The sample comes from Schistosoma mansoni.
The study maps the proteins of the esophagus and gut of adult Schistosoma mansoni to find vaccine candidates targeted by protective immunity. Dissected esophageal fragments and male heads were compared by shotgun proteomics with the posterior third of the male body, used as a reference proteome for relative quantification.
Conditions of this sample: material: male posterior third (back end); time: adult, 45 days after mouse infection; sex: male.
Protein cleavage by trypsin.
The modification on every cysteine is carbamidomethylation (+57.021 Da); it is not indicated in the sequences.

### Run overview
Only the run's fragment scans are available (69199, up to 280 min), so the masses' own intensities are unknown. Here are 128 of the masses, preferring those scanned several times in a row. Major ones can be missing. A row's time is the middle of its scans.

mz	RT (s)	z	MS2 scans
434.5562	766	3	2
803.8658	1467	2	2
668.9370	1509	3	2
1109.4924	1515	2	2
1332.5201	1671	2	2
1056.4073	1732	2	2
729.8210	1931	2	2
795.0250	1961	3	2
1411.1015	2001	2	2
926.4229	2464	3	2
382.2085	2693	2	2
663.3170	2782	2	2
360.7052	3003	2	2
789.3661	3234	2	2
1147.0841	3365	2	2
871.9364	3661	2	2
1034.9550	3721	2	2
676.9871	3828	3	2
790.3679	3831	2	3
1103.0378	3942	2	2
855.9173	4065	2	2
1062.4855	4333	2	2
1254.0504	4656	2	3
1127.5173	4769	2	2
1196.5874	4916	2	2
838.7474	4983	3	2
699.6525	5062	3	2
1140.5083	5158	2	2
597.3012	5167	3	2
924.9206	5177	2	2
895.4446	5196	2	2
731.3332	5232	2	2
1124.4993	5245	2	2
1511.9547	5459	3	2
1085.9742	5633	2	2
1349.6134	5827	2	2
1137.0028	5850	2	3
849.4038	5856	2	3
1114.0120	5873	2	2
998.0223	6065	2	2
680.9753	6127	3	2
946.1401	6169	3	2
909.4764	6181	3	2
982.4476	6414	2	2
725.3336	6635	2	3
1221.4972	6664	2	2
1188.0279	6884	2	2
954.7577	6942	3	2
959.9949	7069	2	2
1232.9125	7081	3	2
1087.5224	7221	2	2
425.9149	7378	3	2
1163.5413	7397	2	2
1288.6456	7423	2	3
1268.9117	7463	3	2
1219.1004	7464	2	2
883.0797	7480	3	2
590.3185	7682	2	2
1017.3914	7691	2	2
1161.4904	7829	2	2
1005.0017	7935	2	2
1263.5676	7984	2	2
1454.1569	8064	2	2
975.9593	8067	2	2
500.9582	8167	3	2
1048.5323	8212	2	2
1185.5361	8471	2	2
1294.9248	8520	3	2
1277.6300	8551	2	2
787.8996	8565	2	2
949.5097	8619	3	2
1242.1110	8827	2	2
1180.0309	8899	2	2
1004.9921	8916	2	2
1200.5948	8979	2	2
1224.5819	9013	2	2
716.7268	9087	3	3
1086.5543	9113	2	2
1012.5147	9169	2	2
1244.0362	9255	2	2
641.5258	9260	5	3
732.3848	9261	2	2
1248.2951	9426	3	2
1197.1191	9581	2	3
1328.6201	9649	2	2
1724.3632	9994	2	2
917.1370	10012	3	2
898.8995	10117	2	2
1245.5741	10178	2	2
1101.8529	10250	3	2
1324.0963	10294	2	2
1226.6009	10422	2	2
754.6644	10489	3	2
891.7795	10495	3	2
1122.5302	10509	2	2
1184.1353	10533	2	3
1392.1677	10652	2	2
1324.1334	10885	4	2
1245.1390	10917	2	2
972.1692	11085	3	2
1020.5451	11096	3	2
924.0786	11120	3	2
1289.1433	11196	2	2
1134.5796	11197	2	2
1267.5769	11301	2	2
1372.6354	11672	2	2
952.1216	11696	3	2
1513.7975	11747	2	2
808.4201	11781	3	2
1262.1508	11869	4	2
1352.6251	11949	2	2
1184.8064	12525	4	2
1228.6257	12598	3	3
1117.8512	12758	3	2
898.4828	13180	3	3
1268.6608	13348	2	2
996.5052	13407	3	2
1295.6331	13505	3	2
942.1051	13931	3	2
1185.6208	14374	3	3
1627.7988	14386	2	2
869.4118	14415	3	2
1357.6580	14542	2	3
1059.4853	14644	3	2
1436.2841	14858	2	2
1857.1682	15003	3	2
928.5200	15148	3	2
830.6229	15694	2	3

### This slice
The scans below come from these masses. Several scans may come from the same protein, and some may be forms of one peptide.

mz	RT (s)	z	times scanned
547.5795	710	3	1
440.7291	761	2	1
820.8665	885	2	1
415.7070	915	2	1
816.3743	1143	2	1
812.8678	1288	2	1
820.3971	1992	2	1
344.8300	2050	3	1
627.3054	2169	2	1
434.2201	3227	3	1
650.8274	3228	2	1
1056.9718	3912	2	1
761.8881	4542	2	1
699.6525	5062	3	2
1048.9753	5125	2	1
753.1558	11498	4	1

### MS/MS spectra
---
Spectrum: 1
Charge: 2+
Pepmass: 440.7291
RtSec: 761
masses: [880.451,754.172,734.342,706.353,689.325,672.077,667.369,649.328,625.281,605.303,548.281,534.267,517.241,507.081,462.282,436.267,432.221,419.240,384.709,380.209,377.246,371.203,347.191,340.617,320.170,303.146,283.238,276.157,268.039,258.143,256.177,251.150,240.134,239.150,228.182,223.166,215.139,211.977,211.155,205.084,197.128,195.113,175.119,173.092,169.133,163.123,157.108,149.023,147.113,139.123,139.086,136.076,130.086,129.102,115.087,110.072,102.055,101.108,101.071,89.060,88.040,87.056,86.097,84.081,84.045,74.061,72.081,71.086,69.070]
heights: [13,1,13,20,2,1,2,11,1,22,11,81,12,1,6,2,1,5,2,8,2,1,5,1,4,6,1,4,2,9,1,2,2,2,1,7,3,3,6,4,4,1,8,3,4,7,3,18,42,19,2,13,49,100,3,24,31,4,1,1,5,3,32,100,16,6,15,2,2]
Peak assignments: {"y1+ +K": 147.113, "y2+ +E": 276.157, "y3+ +A": 347.191, "y5+ +YD": 625.281, "b2+ +RV": 256.177, "b3+ +Y": 419.240, "b4+ +D": 534.267, "b5+ +A": 605.303, "b6+ +E": 734.342, "y1-H2O+": 129.102, "y1-NH3+": 130.086, "y2-H2O+": 258.143, "b2-NH3+": 239.150, "b4-NH3+": 517.241, "a2+": 228.182, "a6+": 706.353, "parent+": 880.451, "V immonium": 72.081, "E-H2O immonium": 84.045, "K-NH3 immonium": 84.081, "D immonium": 88.040, "K immonium": 101.108, "E immonium": 102.055, "Y immonium": 136.076}
First choice: RVYDAEK (prob. 0.99)
Protein: Putative crp1/csrp1/crip1 (G4VJG3)

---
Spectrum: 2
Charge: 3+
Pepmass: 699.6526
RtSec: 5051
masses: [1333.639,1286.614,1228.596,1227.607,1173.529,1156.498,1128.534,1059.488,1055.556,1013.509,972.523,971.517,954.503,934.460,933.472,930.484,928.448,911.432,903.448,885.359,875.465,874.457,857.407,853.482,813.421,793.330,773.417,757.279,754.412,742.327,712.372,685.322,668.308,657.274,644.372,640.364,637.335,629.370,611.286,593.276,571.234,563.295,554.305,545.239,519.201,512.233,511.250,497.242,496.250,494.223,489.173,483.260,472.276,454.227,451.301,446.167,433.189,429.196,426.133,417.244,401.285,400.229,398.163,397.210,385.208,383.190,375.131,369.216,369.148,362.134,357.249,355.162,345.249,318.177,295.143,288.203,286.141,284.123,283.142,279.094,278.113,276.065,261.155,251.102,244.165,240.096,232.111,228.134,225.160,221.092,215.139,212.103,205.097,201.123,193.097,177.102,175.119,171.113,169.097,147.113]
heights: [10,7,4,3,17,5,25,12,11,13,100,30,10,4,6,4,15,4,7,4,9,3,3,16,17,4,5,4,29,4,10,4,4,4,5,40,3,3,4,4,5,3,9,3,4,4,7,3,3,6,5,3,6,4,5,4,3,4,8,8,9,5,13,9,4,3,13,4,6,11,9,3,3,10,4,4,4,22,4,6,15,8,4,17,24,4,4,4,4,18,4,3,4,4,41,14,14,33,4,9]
Peak assignments: {"y1+ +K": 147.113, "y2+ +N": 261.155, "y3+ +G": 318.177, "y4+ +V": 417.244, "y5+ +H": 554.305, "y7+ +GT": 712.372, "y8+ +T": 813.421, "y9+ +D": 928.448, "y10+ +M": 1059.488, "y11+ +N": 1173.529, "y12+ +L": 1286.614, "b2+ +GY": 221.092, "b3+ +G": 278.113, "y6-H2O+": 637.335, "y11-NH3+": 1156.498, "b10-H2O+": 793.330, "a2+": 193.097}
First choice: GYGFGGGSGALNMDTGTHVGNK (prob. 0.99)
Protein: Putative crp1/csrp1/crip1 (G4VJG3)

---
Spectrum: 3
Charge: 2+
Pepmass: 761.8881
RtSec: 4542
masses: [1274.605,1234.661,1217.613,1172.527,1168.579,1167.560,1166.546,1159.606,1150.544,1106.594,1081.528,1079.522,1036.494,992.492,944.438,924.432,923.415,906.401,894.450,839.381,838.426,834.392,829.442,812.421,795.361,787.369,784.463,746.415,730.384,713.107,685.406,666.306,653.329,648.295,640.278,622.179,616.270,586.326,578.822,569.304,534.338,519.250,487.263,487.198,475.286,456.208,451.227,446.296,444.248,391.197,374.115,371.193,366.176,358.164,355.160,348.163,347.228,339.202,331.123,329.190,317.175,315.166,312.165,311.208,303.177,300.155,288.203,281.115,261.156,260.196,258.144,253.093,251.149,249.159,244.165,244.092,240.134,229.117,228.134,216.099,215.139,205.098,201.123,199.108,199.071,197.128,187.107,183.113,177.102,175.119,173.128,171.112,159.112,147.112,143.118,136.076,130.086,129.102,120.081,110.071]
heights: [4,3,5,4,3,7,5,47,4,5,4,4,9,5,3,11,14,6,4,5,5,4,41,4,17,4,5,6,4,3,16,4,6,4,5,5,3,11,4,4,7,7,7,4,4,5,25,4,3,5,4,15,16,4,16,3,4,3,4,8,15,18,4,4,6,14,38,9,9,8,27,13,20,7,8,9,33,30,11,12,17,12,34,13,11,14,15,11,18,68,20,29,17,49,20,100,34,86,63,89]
Peak assignments: {"y1+ +K": 147.112, "y2+ +N": 261.156, "y4+ +TL": 475.286, "y7+ +PQE": 829.442, "y8+ +Y": 992.492, "y9+ +S": 1079.522, "y10+ +S": 1166.546, "b2+ +GL": 171.112, "b3+ +S": 258.144, "b5+ +VS": 444.248, "y1-H2O+": 129.102, "y1-NH3+": 130.086, "y5-H2O+": 586.326, "y7-NH3+": 812.421, "b3-H2O+": 240.134, "b4-H2O+": 339.202, "a2+": 143.118, "internal-PQE": 355.160, "internal-PQET": 456.208, "Y immonium": 136.076}
First choice: GLSVSSYPQETLNK (prob. 0.99)
Protein: Palmitoyltransferase (G4VNU4)
Likely co-fragmented peptide: TSQDM(+15.99)ACLQQGQHVVVGTPGR (3+, m/z 762.36): y1+ 175.119, y3+ 329.190, y5+ 487.263, y8+ 784.463, y12+ 1234.661

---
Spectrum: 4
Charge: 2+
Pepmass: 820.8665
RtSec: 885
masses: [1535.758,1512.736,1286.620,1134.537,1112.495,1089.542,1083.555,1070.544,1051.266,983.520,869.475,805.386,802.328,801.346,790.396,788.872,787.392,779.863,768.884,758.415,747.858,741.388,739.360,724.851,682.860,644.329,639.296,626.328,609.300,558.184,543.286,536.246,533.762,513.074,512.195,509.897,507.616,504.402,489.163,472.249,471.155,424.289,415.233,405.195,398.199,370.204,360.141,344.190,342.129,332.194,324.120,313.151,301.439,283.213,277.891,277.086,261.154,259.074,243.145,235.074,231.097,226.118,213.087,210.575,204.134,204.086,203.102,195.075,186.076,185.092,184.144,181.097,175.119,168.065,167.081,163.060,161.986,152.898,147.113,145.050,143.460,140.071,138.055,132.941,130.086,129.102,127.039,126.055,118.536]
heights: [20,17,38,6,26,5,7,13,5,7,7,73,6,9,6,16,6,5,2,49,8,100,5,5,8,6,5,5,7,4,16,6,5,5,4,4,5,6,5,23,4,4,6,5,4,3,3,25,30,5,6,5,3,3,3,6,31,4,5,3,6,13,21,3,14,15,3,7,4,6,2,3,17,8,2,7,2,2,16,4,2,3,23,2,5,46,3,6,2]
Peak assignments: {"y1+ +K": 147.113, "y2+ +G": 204.134, "y3+ +G": 261.154, "y6+ +GAM(+15.99)": 536.246, "y9+ +PTA": 805.386, "y12+ +SNK": 1134.537, "b2+ +ET": 231.097, "b3+ +E": 360.141, "y1-H2O+": 129.102, "y1-NH3+": 130.086, "y3-H2O+": 243.145, "y4-CH4SO+": 344.190, "y6-CH4SO+": 472.249, "y7-CH4SO+": 543.286, "y9-CH4SO+": 741.388, "y9-H2O+": 787.392, "y11-CH4SO+": 983.520, "b2-H2O+": 213.087, "b3-H2O+": 342.129, "b4-H2O+": 489.163, "a2+": 203.102}
First choice: ETEM(+15.99)SNKPTAGAM(+15.99)GGK (prob. 0.99)
Protein: Putative crp1/csrp1/crip1 (G4VJG3)

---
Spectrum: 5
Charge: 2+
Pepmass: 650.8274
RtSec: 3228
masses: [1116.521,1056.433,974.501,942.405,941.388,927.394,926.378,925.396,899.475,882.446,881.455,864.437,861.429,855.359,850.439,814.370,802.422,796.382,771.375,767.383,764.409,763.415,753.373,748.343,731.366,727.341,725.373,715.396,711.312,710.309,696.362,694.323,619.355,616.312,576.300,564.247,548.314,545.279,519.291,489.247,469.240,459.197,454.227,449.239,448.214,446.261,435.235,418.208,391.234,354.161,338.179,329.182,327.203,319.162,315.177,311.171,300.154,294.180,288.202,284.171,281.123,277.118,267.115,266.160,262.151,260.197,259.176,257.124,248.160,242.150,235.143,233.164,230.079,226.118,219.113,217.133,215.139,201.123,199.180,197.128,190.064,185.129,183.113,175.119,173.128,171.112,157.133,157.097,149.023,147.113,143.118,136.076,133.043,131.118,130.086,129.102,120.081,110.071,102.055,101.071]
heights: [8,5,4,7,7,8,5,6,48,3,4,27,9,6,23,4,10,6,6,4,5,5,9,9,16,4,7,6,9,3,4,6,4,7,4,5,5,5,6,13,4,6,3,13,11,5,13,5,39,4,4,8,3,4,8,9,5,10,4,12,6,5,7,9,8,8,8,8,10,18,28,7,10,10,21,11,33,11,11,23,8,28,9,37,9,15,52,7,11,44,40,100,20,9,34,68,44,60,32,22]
Peak assignments: {"y1+ +K": 147.113, "y2+ +H": 284.171, "y4+ +NF": 545.279, "y6+ +GL": 715.396, "y7+ +S": 802.422, "y8+ +P": 899.475, "y10+ +GC": 1116.521, "b2+ +AI": 185.129, "b3+ +G": 242.150, "y1-H2O+": 129.102, "y1-NH3+": 130.086, "y2-H2O+": 266.160, "y8-H2O+": 881.455, "y8-NH3+": 882.446, "a2+": 157.133, "internal-PSGLN": 469.240, "internal-PSGLNF": 616.312, "H immonium": 110.071, "F immonium": 120.081, "C(cam) immonium": 133.043}
First choice: AIGCPSGLNFHK (prob. 0.99)
Protein: Putative crp1/csrp1/crip1 (G4VJG3)

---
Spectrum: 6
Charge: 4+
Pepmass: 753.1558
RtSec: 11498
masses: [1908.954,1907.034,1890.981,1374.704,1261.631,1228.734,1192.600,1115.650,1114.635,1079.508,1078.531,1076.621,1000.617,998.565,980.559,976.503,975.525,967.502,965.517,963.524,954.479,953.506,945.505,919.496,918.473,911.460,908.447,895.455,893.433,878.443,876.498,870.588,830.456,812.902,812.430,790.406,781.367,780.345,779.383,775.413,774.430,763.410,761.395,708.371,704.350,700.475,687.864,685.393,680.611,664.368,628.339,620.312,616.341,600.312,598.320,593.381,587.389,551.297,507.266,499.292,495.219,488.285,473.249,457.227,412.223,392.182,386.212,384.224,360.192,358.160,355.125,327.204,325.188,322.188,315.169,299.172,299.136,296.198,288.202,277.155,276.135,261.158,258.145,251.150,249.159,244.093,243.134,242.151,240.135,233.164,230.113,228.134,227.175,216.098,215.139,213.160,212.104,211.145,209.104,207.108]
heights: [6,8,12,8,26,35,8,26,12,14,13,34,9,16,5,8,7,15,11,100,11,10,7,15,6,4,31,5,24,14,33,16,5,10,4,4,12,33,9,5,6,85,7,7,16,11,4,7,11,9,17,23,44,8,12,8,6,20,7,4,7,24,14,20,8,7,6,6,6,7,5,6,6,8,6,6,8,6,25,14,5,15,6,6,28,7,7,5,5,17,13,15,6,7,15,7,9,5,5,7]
Peak assignments: none made
First choice: unknown

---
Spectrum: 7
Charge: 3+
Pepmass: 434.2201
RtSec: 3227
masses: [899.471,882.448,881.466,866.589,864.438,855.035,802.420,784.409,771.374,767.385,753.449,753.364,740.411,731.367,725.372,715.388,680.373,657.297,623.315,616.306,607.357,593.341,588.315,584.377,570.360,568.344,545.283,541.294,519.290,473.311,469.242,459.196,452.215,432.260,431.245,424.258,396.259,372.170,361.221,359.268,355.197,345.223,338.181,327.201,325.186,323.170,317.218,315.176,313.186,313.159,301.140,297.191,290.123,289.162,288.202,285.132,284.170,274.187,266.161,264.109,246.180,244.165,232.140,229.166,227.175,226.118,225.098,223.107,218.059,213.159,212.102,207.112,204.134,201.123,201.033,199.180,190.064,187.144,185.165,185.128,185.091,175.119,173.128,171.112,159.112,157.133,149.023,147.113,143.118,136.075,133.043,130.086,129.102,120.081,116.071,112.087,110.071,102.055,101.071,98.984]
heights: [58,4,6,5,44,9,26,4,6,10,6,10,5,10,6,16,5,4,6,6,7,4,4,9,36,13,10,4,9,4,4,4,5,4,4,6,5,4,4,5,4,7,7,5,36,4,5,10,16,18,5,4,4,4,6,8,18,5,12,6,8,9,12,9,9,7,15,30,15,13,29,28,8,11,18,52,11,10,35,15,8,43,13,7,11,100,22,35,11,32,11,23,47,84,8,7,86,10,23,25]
Same neutral mass as scan 5, in a different charge state and at about the same time. The peaks in common include scan 5's b2+, y1+, y2+, y4+, y6+, y7+ and y8+.
Peak assignments: {"y1+ +K": 147.113, "y2+ +H": 284.170, "y4+ +NF": 545.283, "y6+ +GL": 715.388, "y7+ +S": 802.420, "y8+ +P": 899.471, "b2+ +AI": 185.128, "y1-H2O+": 129.102, "y1-NH3+": 130.086, "y2-H2O+": 266.161, "y7-H2O+": 784.409, "y8-H2O+": 881.466, "y8-NH3+": 882.448, "a2+": 157.133, "internal-PSGL": 355.197, "internal-PSGLN": 469.242, "internal-PSGLNF": 616.306, "H immonium": 110.071, "F immonium": 120.081, "C(cam) immonium": 133.043}
First choice: AIGCPSGLNFHK (prob. 0.99)
Protein: Putative crp1/csrp1/crip1 (G4VJG3)

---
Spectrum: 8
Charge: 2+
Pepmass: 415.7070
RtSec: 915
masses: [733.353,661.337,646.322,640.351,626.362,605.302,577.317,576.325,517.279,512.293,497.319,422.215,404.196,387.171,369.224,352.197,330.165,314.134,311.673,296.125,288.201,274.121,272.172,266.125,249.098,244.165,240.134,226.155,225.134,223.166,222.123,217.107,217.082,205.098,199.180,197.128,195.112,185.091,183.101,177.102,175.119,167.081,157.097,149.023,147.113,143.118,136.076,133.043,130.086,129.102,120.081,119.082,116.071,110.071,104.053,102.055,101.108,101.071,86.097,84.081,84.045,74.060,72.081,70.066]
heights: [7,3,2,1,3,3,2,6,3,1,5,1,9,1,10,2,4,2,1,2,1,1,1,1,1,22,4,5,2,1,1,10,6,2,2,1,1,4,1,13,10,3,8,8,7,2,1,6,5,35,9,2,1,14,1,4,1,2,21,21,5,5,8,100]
Peak assignments: {"y1+ +K": 147.113, "y2+ +P": 244.165, "y3+ +C": 404.196, "y4+ +I": 517.279, "y5+ +E": 646.322, "y6+ +S": 733.353, "b2+ +PS": 185.091, "b3+ +E": 314.134, "y1-H2O+": 129.102, "y1-NH3+": 130.086, "y2-H2O+": 226.155, "y3-NH3+": 387.171, "b2-H2O+": 167.081, "b3-H2O+": 296.125, "a2+": 157.097, "internal-SE": 217.082, "internal-IC": 274.121, "internal-SEI": 330.165, "P immonium": 70.066, "E-H2O immonium": 84.045, "K-NH3 immonium": 84.081, "L/I immonium": 86.097, "K immonium": 101.108, "E immonium": 102.055, "C(cam) immonium": 133.043}
First choice: PSEICPK (prob. 0.99)
Protein: Putative crp1/csrp1/crip1 (G4VJG3)

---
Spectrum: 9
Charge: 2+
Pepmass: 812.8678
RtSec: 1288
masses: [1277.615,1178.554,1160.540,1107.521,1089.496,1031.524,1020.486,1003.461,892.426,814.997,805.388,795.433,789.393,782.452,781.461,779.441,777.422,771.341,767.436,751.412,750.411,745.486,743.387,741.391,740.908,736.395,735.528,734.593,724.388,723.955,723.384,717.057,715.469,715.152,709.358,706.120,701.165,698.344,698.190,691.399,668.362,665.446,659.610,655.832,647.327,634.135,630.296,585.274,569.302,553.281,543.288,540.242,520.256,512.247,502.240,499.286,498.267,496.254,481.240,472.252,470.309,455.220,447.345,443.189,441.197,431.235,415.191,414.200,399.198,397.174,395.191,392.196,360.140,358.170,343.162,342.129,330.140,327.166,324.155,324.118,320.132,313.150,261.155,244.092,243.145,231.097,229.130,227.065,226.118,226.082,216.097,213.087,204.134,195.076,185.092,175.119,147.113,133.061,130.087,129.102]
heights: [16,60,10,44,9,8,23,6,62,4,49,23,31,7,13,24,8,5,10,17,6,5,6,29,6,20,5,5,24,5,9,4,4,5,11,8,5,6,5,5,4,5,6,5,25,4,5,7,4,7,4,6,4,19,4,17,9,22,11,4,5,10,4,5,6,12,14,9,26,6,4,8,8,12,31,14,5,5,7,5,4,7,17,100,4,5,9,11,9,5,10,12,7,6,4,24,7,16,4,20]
Compared with scan 4, the neutral mass is about 16.00 Da lighter. Shared peaks include scan 4's b2+, b3+, y1+, y2+ and y3+. Moved by the same mass: scan 4's y6+ to 520.256, y9+ to 789.393.
Peak assignments: {"y1+ +K": 147.113, "y2+ +G": 204.134, "y3+ +G": 261.155, "y4+ +M": 392.196, "y6+ +GA": 520.256, "y9+ +PTA": 789.393, "y11+ +NK": 1031.524, "b2+ +ET": 231.097, "b3+ +E": 360.140, "y1-H2O+": 129.102, "y1-NH3+": 130.087, "y3-H2O+": 243.145, "b2-H2O+": 213.087, "b3-H2O+": 342.129}
First choice: ETEM(+15.99)SNKPTAGAMGGK (prob. 0.90)
Protein: Putative crp1/csrp1/crip1 (G4VJG3)

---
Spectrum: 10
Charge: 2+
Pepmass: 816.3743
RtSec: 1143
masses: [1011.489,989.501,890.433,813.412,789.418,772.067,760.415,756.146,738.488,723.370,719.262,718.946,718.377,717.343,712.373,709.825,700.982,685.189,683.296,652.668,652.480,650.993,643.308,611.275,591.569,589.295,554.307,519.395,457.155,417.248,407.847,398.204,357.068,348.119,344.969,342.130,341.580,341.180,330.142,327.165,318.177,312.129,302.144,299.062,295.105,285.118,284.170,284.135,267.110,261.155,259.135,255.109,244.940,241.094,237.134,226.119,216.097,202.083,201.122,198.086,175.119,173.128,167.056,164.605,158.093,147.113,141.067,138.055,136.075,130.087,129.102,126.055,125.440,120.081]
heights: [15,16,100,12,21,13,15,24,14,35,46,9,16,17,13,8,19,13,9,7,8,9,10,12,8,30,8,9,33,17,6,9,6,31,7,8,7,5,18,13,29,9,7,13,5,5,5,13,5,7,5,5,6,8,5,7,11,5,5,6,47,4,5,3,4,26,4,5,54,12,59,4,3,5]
Relative to scan 2, this peptide measures about 465.20 Da lighter. Shared peaks include that scan's y1+, y2+, y3+, y4+, y5+, y7+ and y8+.
Peak assignments: {"y1+ +K": 147.113, "y2+ +N": 261.155, "y3+ +G": 318.177, "y4+ +V": 417.248, "y5+ +H": 554.307, "y7+ +GT": 712.373, "y8+ +T": 813.412, "b3+ +GGS": 202.083, "b5+ +GA": 330.142, "y1-H2O+": 129.102, "y1-NH3+": 130.087, "y8-H2O++": 398.204, "y10-CH4SO+": 1011.489, "y12-NH3++": 643.308, "b4-H2O+": 241.094, "b5-H2O+": 312.129, "a5+": 302.144}
First choice: GGSGALNM(+15.99)DTGTHVGNK (prob. 0.99)
Protein: Putative crp1/csrp1/crip1 (G4VJG3)

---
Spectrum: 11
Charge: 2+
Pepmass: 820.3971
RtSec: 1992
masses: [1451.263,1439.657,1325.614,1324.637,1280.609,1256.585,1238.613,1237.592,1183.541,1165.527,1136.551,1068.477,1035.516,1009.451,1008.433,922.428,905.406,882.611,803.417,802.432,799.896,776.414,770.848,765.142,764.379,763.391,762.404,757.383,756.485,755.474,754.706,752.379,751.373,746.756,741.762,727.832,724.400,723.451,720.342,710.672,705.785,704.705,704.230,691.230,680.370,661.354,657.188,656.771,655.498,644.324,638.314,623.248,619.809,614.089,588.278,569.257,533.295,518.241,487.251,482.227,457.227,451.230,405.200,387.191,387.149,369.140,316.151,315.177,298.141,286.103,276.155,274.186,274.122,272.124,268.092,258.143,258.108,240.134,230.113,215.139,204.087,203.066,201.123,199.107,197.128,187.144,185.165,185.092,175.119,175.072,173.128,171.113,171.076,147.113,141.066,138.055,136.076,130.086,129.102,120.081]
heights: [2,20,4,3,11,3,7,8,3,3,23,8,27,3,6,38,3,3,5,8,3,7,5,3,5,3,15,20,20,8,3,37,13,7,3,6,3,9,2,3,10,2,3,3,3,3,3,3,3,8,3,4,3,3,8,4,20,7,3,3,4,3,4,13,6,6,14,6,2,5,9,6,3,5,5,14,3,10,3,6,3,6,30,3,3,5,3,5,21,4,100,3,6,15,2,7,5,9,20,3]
Peak assignments: {"y1+ +K": 147.113, "y2+ +E": 276.155, "y3+ +E": 405.200, "y4+ +K": 533.295, "y5+ +Q": 661.354, "y6+ +T": 762.404, "y7+ +C": 922.428, "y8+ +L": 1035.516, "y9+ +T": 1136.551, "y10+ +T": 1237.592, "y11+ +S": 1324.637, "y12+ +D": 1439.657, "y12++": 720.342, "b2+ +SL": 201.123, "b3+ +D": 316.151, "y1-H2O+": 129.102, "y1-NH3+": 130.086, "y2-H2O+": 258.143, "y3-H2O+": 387.191, "y5-NH3+": 644.324, "y7-NH3+": 905.406, "b3-H2O+": 298.141, "a2+": 173.128, "internal-DS-CO": 175.072, "internal-TL-CO": 187.144, "internal-TL-H2O": 197.128, "internal-DS": 203.066, "internal-TL": 215.139, "internal-TQ": 230.113, "internal-LC": 274.122, "internal-TQKE": 487.251, "internal-CTQK": 518.241}
First choice: SLDSTTLCTQKEEK (prob. 0.99)
Protein: Putative crp1/csrp1/crip1 (G4VJG3)

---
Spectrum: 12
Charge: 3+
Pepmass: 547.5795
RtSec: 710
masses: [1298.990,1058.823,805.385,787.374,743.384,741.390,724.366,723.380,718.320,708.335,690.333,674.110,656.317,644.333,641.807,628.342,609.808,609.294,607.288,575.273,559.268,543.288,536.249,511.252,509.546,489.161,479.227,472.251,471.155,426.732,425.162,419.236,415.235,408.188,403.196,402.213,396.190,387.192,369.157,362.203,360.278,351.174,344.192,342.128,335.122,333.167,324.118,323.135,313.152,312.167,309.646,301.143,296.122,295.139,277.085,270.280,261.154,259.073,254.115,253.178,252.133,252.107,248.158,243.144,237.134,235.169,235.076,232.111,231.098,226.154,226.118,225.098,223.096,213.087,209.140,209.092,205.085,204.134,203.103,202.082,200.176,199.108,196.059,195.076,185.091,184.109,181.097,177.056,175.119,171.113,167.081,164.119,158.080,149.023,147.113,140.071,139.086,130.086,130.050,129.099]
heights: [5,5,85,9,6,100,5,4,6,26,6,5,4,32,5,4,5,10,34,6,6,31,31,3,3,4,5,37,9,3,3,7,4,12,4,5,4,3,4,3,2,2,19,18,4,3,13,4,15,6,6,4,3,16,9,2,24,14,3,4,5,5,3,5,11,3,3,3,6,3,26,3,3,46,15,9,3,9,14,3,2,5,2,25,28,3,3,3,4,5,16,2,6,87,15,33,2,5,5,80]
Same neutral mass as scan 4, in a different charge state, but 3 min earlier. Recurring here: scan 4's b2+, y1+, y2+, y3+, y6+ and y9+.
Peak assignments: {"y1+ +K": 147.113, "y2+ +G": 204.134, "y3+ +G": 261.154, "y4+ +M(+15.99)": 408.188, "y5+ +A": 479.227, "y6+ +G": 536.249, "y7+ +A": 607.288, "y8+ +T": 708.335, "y9+ +P": 805.385, "y9++": 403.196, "b2+ +ET": 231.098, "y1-NH3+": 130.086, "y3-H2O+": 243.144, "y4-CH4SO+": 344.192, "y6-CH4SO+": 472.251, "y7-CH4SO+": 543.288, "y8-CH4SO+": 644.333, "y9-CH4SO+": 741.390, "y9-H2O+": 787.374, "y12-NH3++": 559.268, "b2-H2O+": 213.087, "b3-H2O+": 342.128, "b4-H2O+": 489.161, "a2+": 203.103}
First choice: ETEM(+15.99)SNKPTAGAM(+15.99)GGK (prob. 0.99)
Protein: Putative crp1/csrp1/crip1 (G4VJG3)

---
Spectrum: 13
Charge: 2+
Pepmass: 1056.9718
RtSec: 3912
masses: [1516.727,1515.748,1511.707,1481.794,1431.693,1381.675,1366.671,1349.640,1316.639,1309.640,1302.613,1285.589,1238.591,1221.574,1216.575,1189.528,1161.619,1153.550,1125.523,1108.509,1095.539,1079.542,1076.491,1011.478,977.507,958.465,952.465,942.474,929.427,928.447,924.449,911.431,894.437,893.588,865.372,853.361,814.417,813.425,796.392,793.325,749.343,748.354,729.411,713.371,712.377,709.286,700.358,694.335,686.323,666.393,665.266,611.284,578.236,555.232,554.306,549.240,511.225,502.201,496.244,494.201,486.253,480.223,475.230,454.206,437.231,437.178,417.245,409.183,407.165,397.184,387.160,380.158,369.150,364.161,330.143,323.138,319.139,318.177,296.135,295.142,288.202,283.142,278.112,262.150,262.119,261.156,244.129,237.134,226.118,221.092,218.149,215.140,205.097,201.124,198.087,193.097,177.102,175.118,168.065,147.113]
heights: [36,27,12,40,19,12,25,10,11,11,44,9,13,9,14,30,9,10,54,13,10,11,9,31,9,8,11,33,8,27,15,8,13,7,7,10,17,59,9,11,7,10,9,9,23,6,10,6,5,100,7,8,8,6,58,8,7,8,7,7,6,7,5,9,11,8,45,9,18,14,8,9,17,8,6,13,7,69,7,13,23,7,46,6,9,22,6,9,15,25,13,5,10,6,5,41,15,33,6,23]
Relative to scan 2, this peptide measures about 15.99 Da heavier. Shared peaks include scan 2's y1+, y2+, y3+, y4+, y5+, y7+, y8+ and y9+. Moved by the same mass: that scan's y11+ to 1189.528, y12+ to 1302.613.
Peak assignments: {"y1+ +K": 147.113, "y2+ +N": 261.156, "y3+ +G": 318.177, "y4+ +V": 417.245, "y5+ +H": 554.306, "y7+ +GT": 712.377, "y8+ +T": 813.425, "y9+ +D": 928.447, "y11+ +NM(+15.99)": 1189.528, "y12+ +L": 1302.613, "b2+ +GY": 221.092, "b3+ +G": 278.112, "y2-NH3+": 244.129, "y8-NH3+": 796.392, "y9-NH3+": 911.431, "y11-CH4SO+": 1125.523, "y12-NH3+": 1285.589, "y14-CH4SO+": 1366.671, "b7-H2O+": 578.236, "b8-H2O+": 665.266, "b10-H2O+": 793.325, "a2+": 193.097, "internal-GFG": 262.119, "internal-GTH": 296.135, "internal-GFGG": 319.139, "internal-TGTH": 397.184}
First choice: GYGFGGGSGALNM(+15.99)DTGTHVGNK (prob. 0.99)
Protein: Putative crp1/csrp1/crip1 (G4VJG3)

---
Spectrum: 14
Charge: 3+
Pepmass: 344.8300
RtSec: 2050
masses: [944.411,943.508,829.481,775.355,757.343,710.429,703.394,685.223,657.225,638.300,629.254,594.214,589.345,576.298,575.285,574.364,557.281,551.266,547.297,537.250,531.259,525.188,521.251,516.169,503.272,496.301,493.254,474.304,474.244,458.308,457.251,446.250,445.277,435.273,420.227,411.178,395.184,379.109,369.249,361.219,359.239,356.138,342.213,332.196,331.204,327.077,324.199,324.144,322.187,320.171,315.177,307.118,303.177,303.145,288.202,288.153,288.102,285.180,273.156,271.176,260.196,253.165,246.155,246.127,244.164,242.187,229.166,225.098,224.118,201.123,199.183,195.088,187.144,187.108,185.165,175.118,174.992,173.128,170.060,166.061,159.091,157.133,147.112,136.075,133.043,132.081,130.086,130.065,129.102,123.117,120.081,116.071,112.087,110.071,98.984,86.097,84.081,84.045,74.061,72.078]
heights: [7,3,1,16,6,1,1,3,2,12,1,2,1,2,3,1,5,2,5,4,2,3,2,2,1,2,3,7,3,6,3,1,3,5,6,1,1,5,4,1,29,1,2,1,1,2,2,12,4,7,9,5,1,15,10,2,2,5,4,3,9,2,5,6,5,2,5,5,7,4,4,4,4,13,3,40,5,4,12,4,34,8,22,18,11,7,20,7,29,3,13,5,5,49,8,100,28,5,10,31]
Peak assignments: {"y1+ +K": 147.112, "y1++": 74.061, "y2+ +L": 260.196, "y3+ +C": 420.227, "y4+ +M": 551.266, "y5+ +S": 638.300, "y6+ +H": 775.355, "b3+ +AWH": 395.184, "y1-H2O+": 129.102, "y1-NH3+": 130.086, "y2-H2O+": 242.187, "y6-H2O+": 757.343, "y7-NH3+": 944.411, "internal-HSM": 356.138, "internal-SMC": 379.109, "internal-WHS": 411.178, "internal-HSMC": 516.169, "K-NH3 immonium": 84.081, "L/I immonium": 86.097, "H immonium": 110.071, "C(cam) immonium": 133.043, "W immonium": 159.091}
First choice: AWHSMCLK (prob. 0.99)
Protein: Putative crp1/csrp1/crip1 (G4VJG3)

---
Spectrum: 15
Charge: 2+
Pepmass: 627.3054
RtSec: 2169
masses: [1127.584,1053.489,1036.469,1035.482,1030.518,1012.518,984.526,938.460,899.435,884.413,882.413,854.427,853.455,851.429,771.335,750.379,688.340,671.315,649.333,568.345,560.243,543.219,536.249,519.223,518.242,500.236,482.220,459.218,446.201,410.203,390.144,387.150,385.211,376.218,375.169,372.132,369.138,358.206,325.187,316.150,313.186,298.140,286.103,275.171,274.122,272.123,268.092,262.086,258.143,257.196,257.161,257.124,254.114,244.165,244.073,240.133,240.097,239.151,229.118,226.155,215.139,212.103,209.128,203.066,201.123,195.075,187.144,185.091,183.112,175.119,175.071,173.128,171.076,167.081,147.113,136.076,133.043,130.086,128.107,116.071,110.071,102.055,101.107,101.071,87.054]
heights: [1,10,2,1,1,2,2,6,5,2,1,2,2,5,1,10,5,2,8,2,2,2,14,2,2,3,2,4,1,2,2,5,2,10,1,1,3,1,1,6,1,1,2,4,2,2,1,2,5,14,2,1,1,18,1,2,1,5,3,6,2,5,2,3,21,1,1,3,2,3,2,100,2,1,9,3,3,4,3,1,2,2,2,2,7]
Relative to scan 11, this peptide measures about 386.18 Da lighter. The peaks in common include scan 11's b2+, b3+ and y1+. Moved by the same mass: scan 11's y5+ to 275.171 (y2+ here), y6+ to 376.218 (y3+ here), y7+ to 536.249 (y4+ here), y8+ to 649.333 (y5+ here), y9+ to 750.379 (y6+ here).
Peak assignments: {"y1+ +K": 147.113, "y2+ +Q": 275.171, "y3+ +T": 376.218, "y4+ +C": 536.249, "y5+ +L": 649.333, "y6+ +T": 750.379, "y7+ +T": 851.429, "y8+ +S": 938.460, "y9+ +D": 1053.489, "b2+ +SL": 201.123, "b3+ +D": 316.150, "y1-NH3+": 130.086, "y2-H2O+": 257.161, "y2-NH3+": 258.143, "y3-H2O+": 358.206, "y4-H2O+": 518.242, "y4-NH3+": 519.223, "y9-H2O+": 1035.482, "y9-NH3+": 1036.469, "b2-H2O+": 183.112, "b3-H2O+": 298.140, "a2+": 173.128, "internal-DS-CO": 175.071, "internal-TL-CO": 187.144, "internal-DS": 203.066, "internal-TL": 215.139, "internal-LD": 229.118, "internal-CT-H2O": 244.073, "internal-CT": 262.086, "internal-LC": 274.122, "internal-CTQ-H2O": 372.132, "internal-TLC": 375.169, "internal-CTQ": 390.144, "Q immonium": 101.071, "K immonium": 101.107, "C(cam) immonium": 133.043}
First choice: SLDSTTLCTQK (prob. 0.99)
Protein: Putative crp1/csrp1/crip1 (G4VJG3)

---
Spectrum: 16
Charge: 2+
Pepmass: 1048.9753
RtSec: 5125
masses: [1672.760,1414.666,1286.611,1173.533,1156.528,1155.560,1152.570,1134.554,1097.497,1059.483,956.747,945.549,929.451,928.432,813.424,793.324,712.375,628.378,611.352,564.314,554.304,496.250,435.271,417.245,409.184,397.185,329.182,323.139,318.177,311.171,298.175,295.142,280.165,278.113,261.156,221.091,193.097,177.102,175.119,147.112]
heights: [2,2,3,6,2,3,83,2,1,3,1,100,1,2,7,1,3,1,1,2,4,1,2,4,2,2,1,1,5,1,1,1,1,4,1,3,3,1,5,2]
Same neutral mass as scan 2, in a different charge state. The peaks in common include scan 2's y4+, y5+, y7+, y8+, y9+, y10+, y11+ and y12+.
Peak assignments: {"y1+ +K": 147.112, "y2+ +N": 261.156, "y3+ +G": 318.177, "y4+ +V": 417.245, "y5+ +H": 554.304, "y7+ +GT": 712.375, "y8+ +T": 813.424, "y9+ +D": 928.432, "y10+ +M": 1059.483, "y11+ +N": 1173.533, "y12+ +L": 1286.611, "y14+ +GA": 1414.666, "y18+": 1672.760, "b2+ +GY": 221.091, "b3+ +G": 278.113, "b10-H2O+": 793.324, "a2+": 193.097}
First choice: GYGFGGGSGALNMDTGTHVGNK (prob. 0.99)
Protein: Putative crp1/csrp1/crip1 (G4VJG3)

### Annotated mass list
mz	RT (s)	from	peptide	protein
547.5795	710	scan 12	ETEM(+15.99)SNKPTAGAM(+15.99)GGK	Putative crp1/csrp1/crip1 (G4VJG3)
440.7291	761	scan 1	RVYDAEK	Putative crp1/csrp1/crip1 (G4VJG3)
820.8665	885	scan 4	ETEM(+15.99)SNKPTAGAM(+15.99)GGK	Putative crp1/csrp1/crip1 (G4VJG3)
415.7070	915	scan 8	PSEICPK	Putative crp1/csrp1/crip1 (G4VJG3)
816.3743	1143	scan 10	GGSGALNM(+15.99)DTGTHVGNK	Putative crp1/csrp1/crip1 (G4VJG3)
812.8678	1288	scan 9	ETEM(+15.99)SNKPTAGAMGGK	Putative crp1/csrp1/crip1 (G4VJG3)
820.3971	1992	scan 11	SLDSTTLCTQKEEK	Putative crp1/csrp1/crip1 (G4VJG3)
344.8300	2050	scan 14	AWHSMCLK	Putative crp1/csrp1/crip1 (G4VJG3)
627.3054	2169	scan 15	SLDSTTLCTQK	Putative crp1/csrp1/crip1 (G4VJG3)
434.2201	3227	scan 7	AIGCPSGLNFHK	Putative crp1/csrp1/crip1 (G4VJG3)
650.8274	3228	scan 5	AIGCPSGLNFHK	Putative crp1/csrp1/crip1 (G4VJG3)
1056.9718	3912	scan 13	GYGFGGGSGALNM(+15.99)DTGTHVGNK	Putative crp1/csrp1/crip1 (G4VJG3)
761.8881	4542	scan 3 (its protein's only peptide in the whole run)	GLSVSSYPQETLNK	Palmitoyltransferase (G4VNU4) (rests on one peptide)
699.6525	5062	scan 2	GYGFGGGSGALNMDTGTHVGNK	Putative crp1/csrp1/crip1 (G4VJG3)
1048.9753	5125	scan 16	GYGFGGGSGALNMDTGTHVGNK	Putative crp1/csrp1/crip1 (G4VJG3)
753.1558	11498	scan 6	unassigned	-

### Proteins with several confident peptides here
- Scans 1, 2, 4, 5, 7, 8, 9, 10, 11, 12, 13, 14, 15 and 16: 9 peptides of Putative crp1/csrp1/crip1 (G4VJG3). These scans cover residues 2-8, 25-32, 66-103, 118-136 and 147-160 of its 189 residues.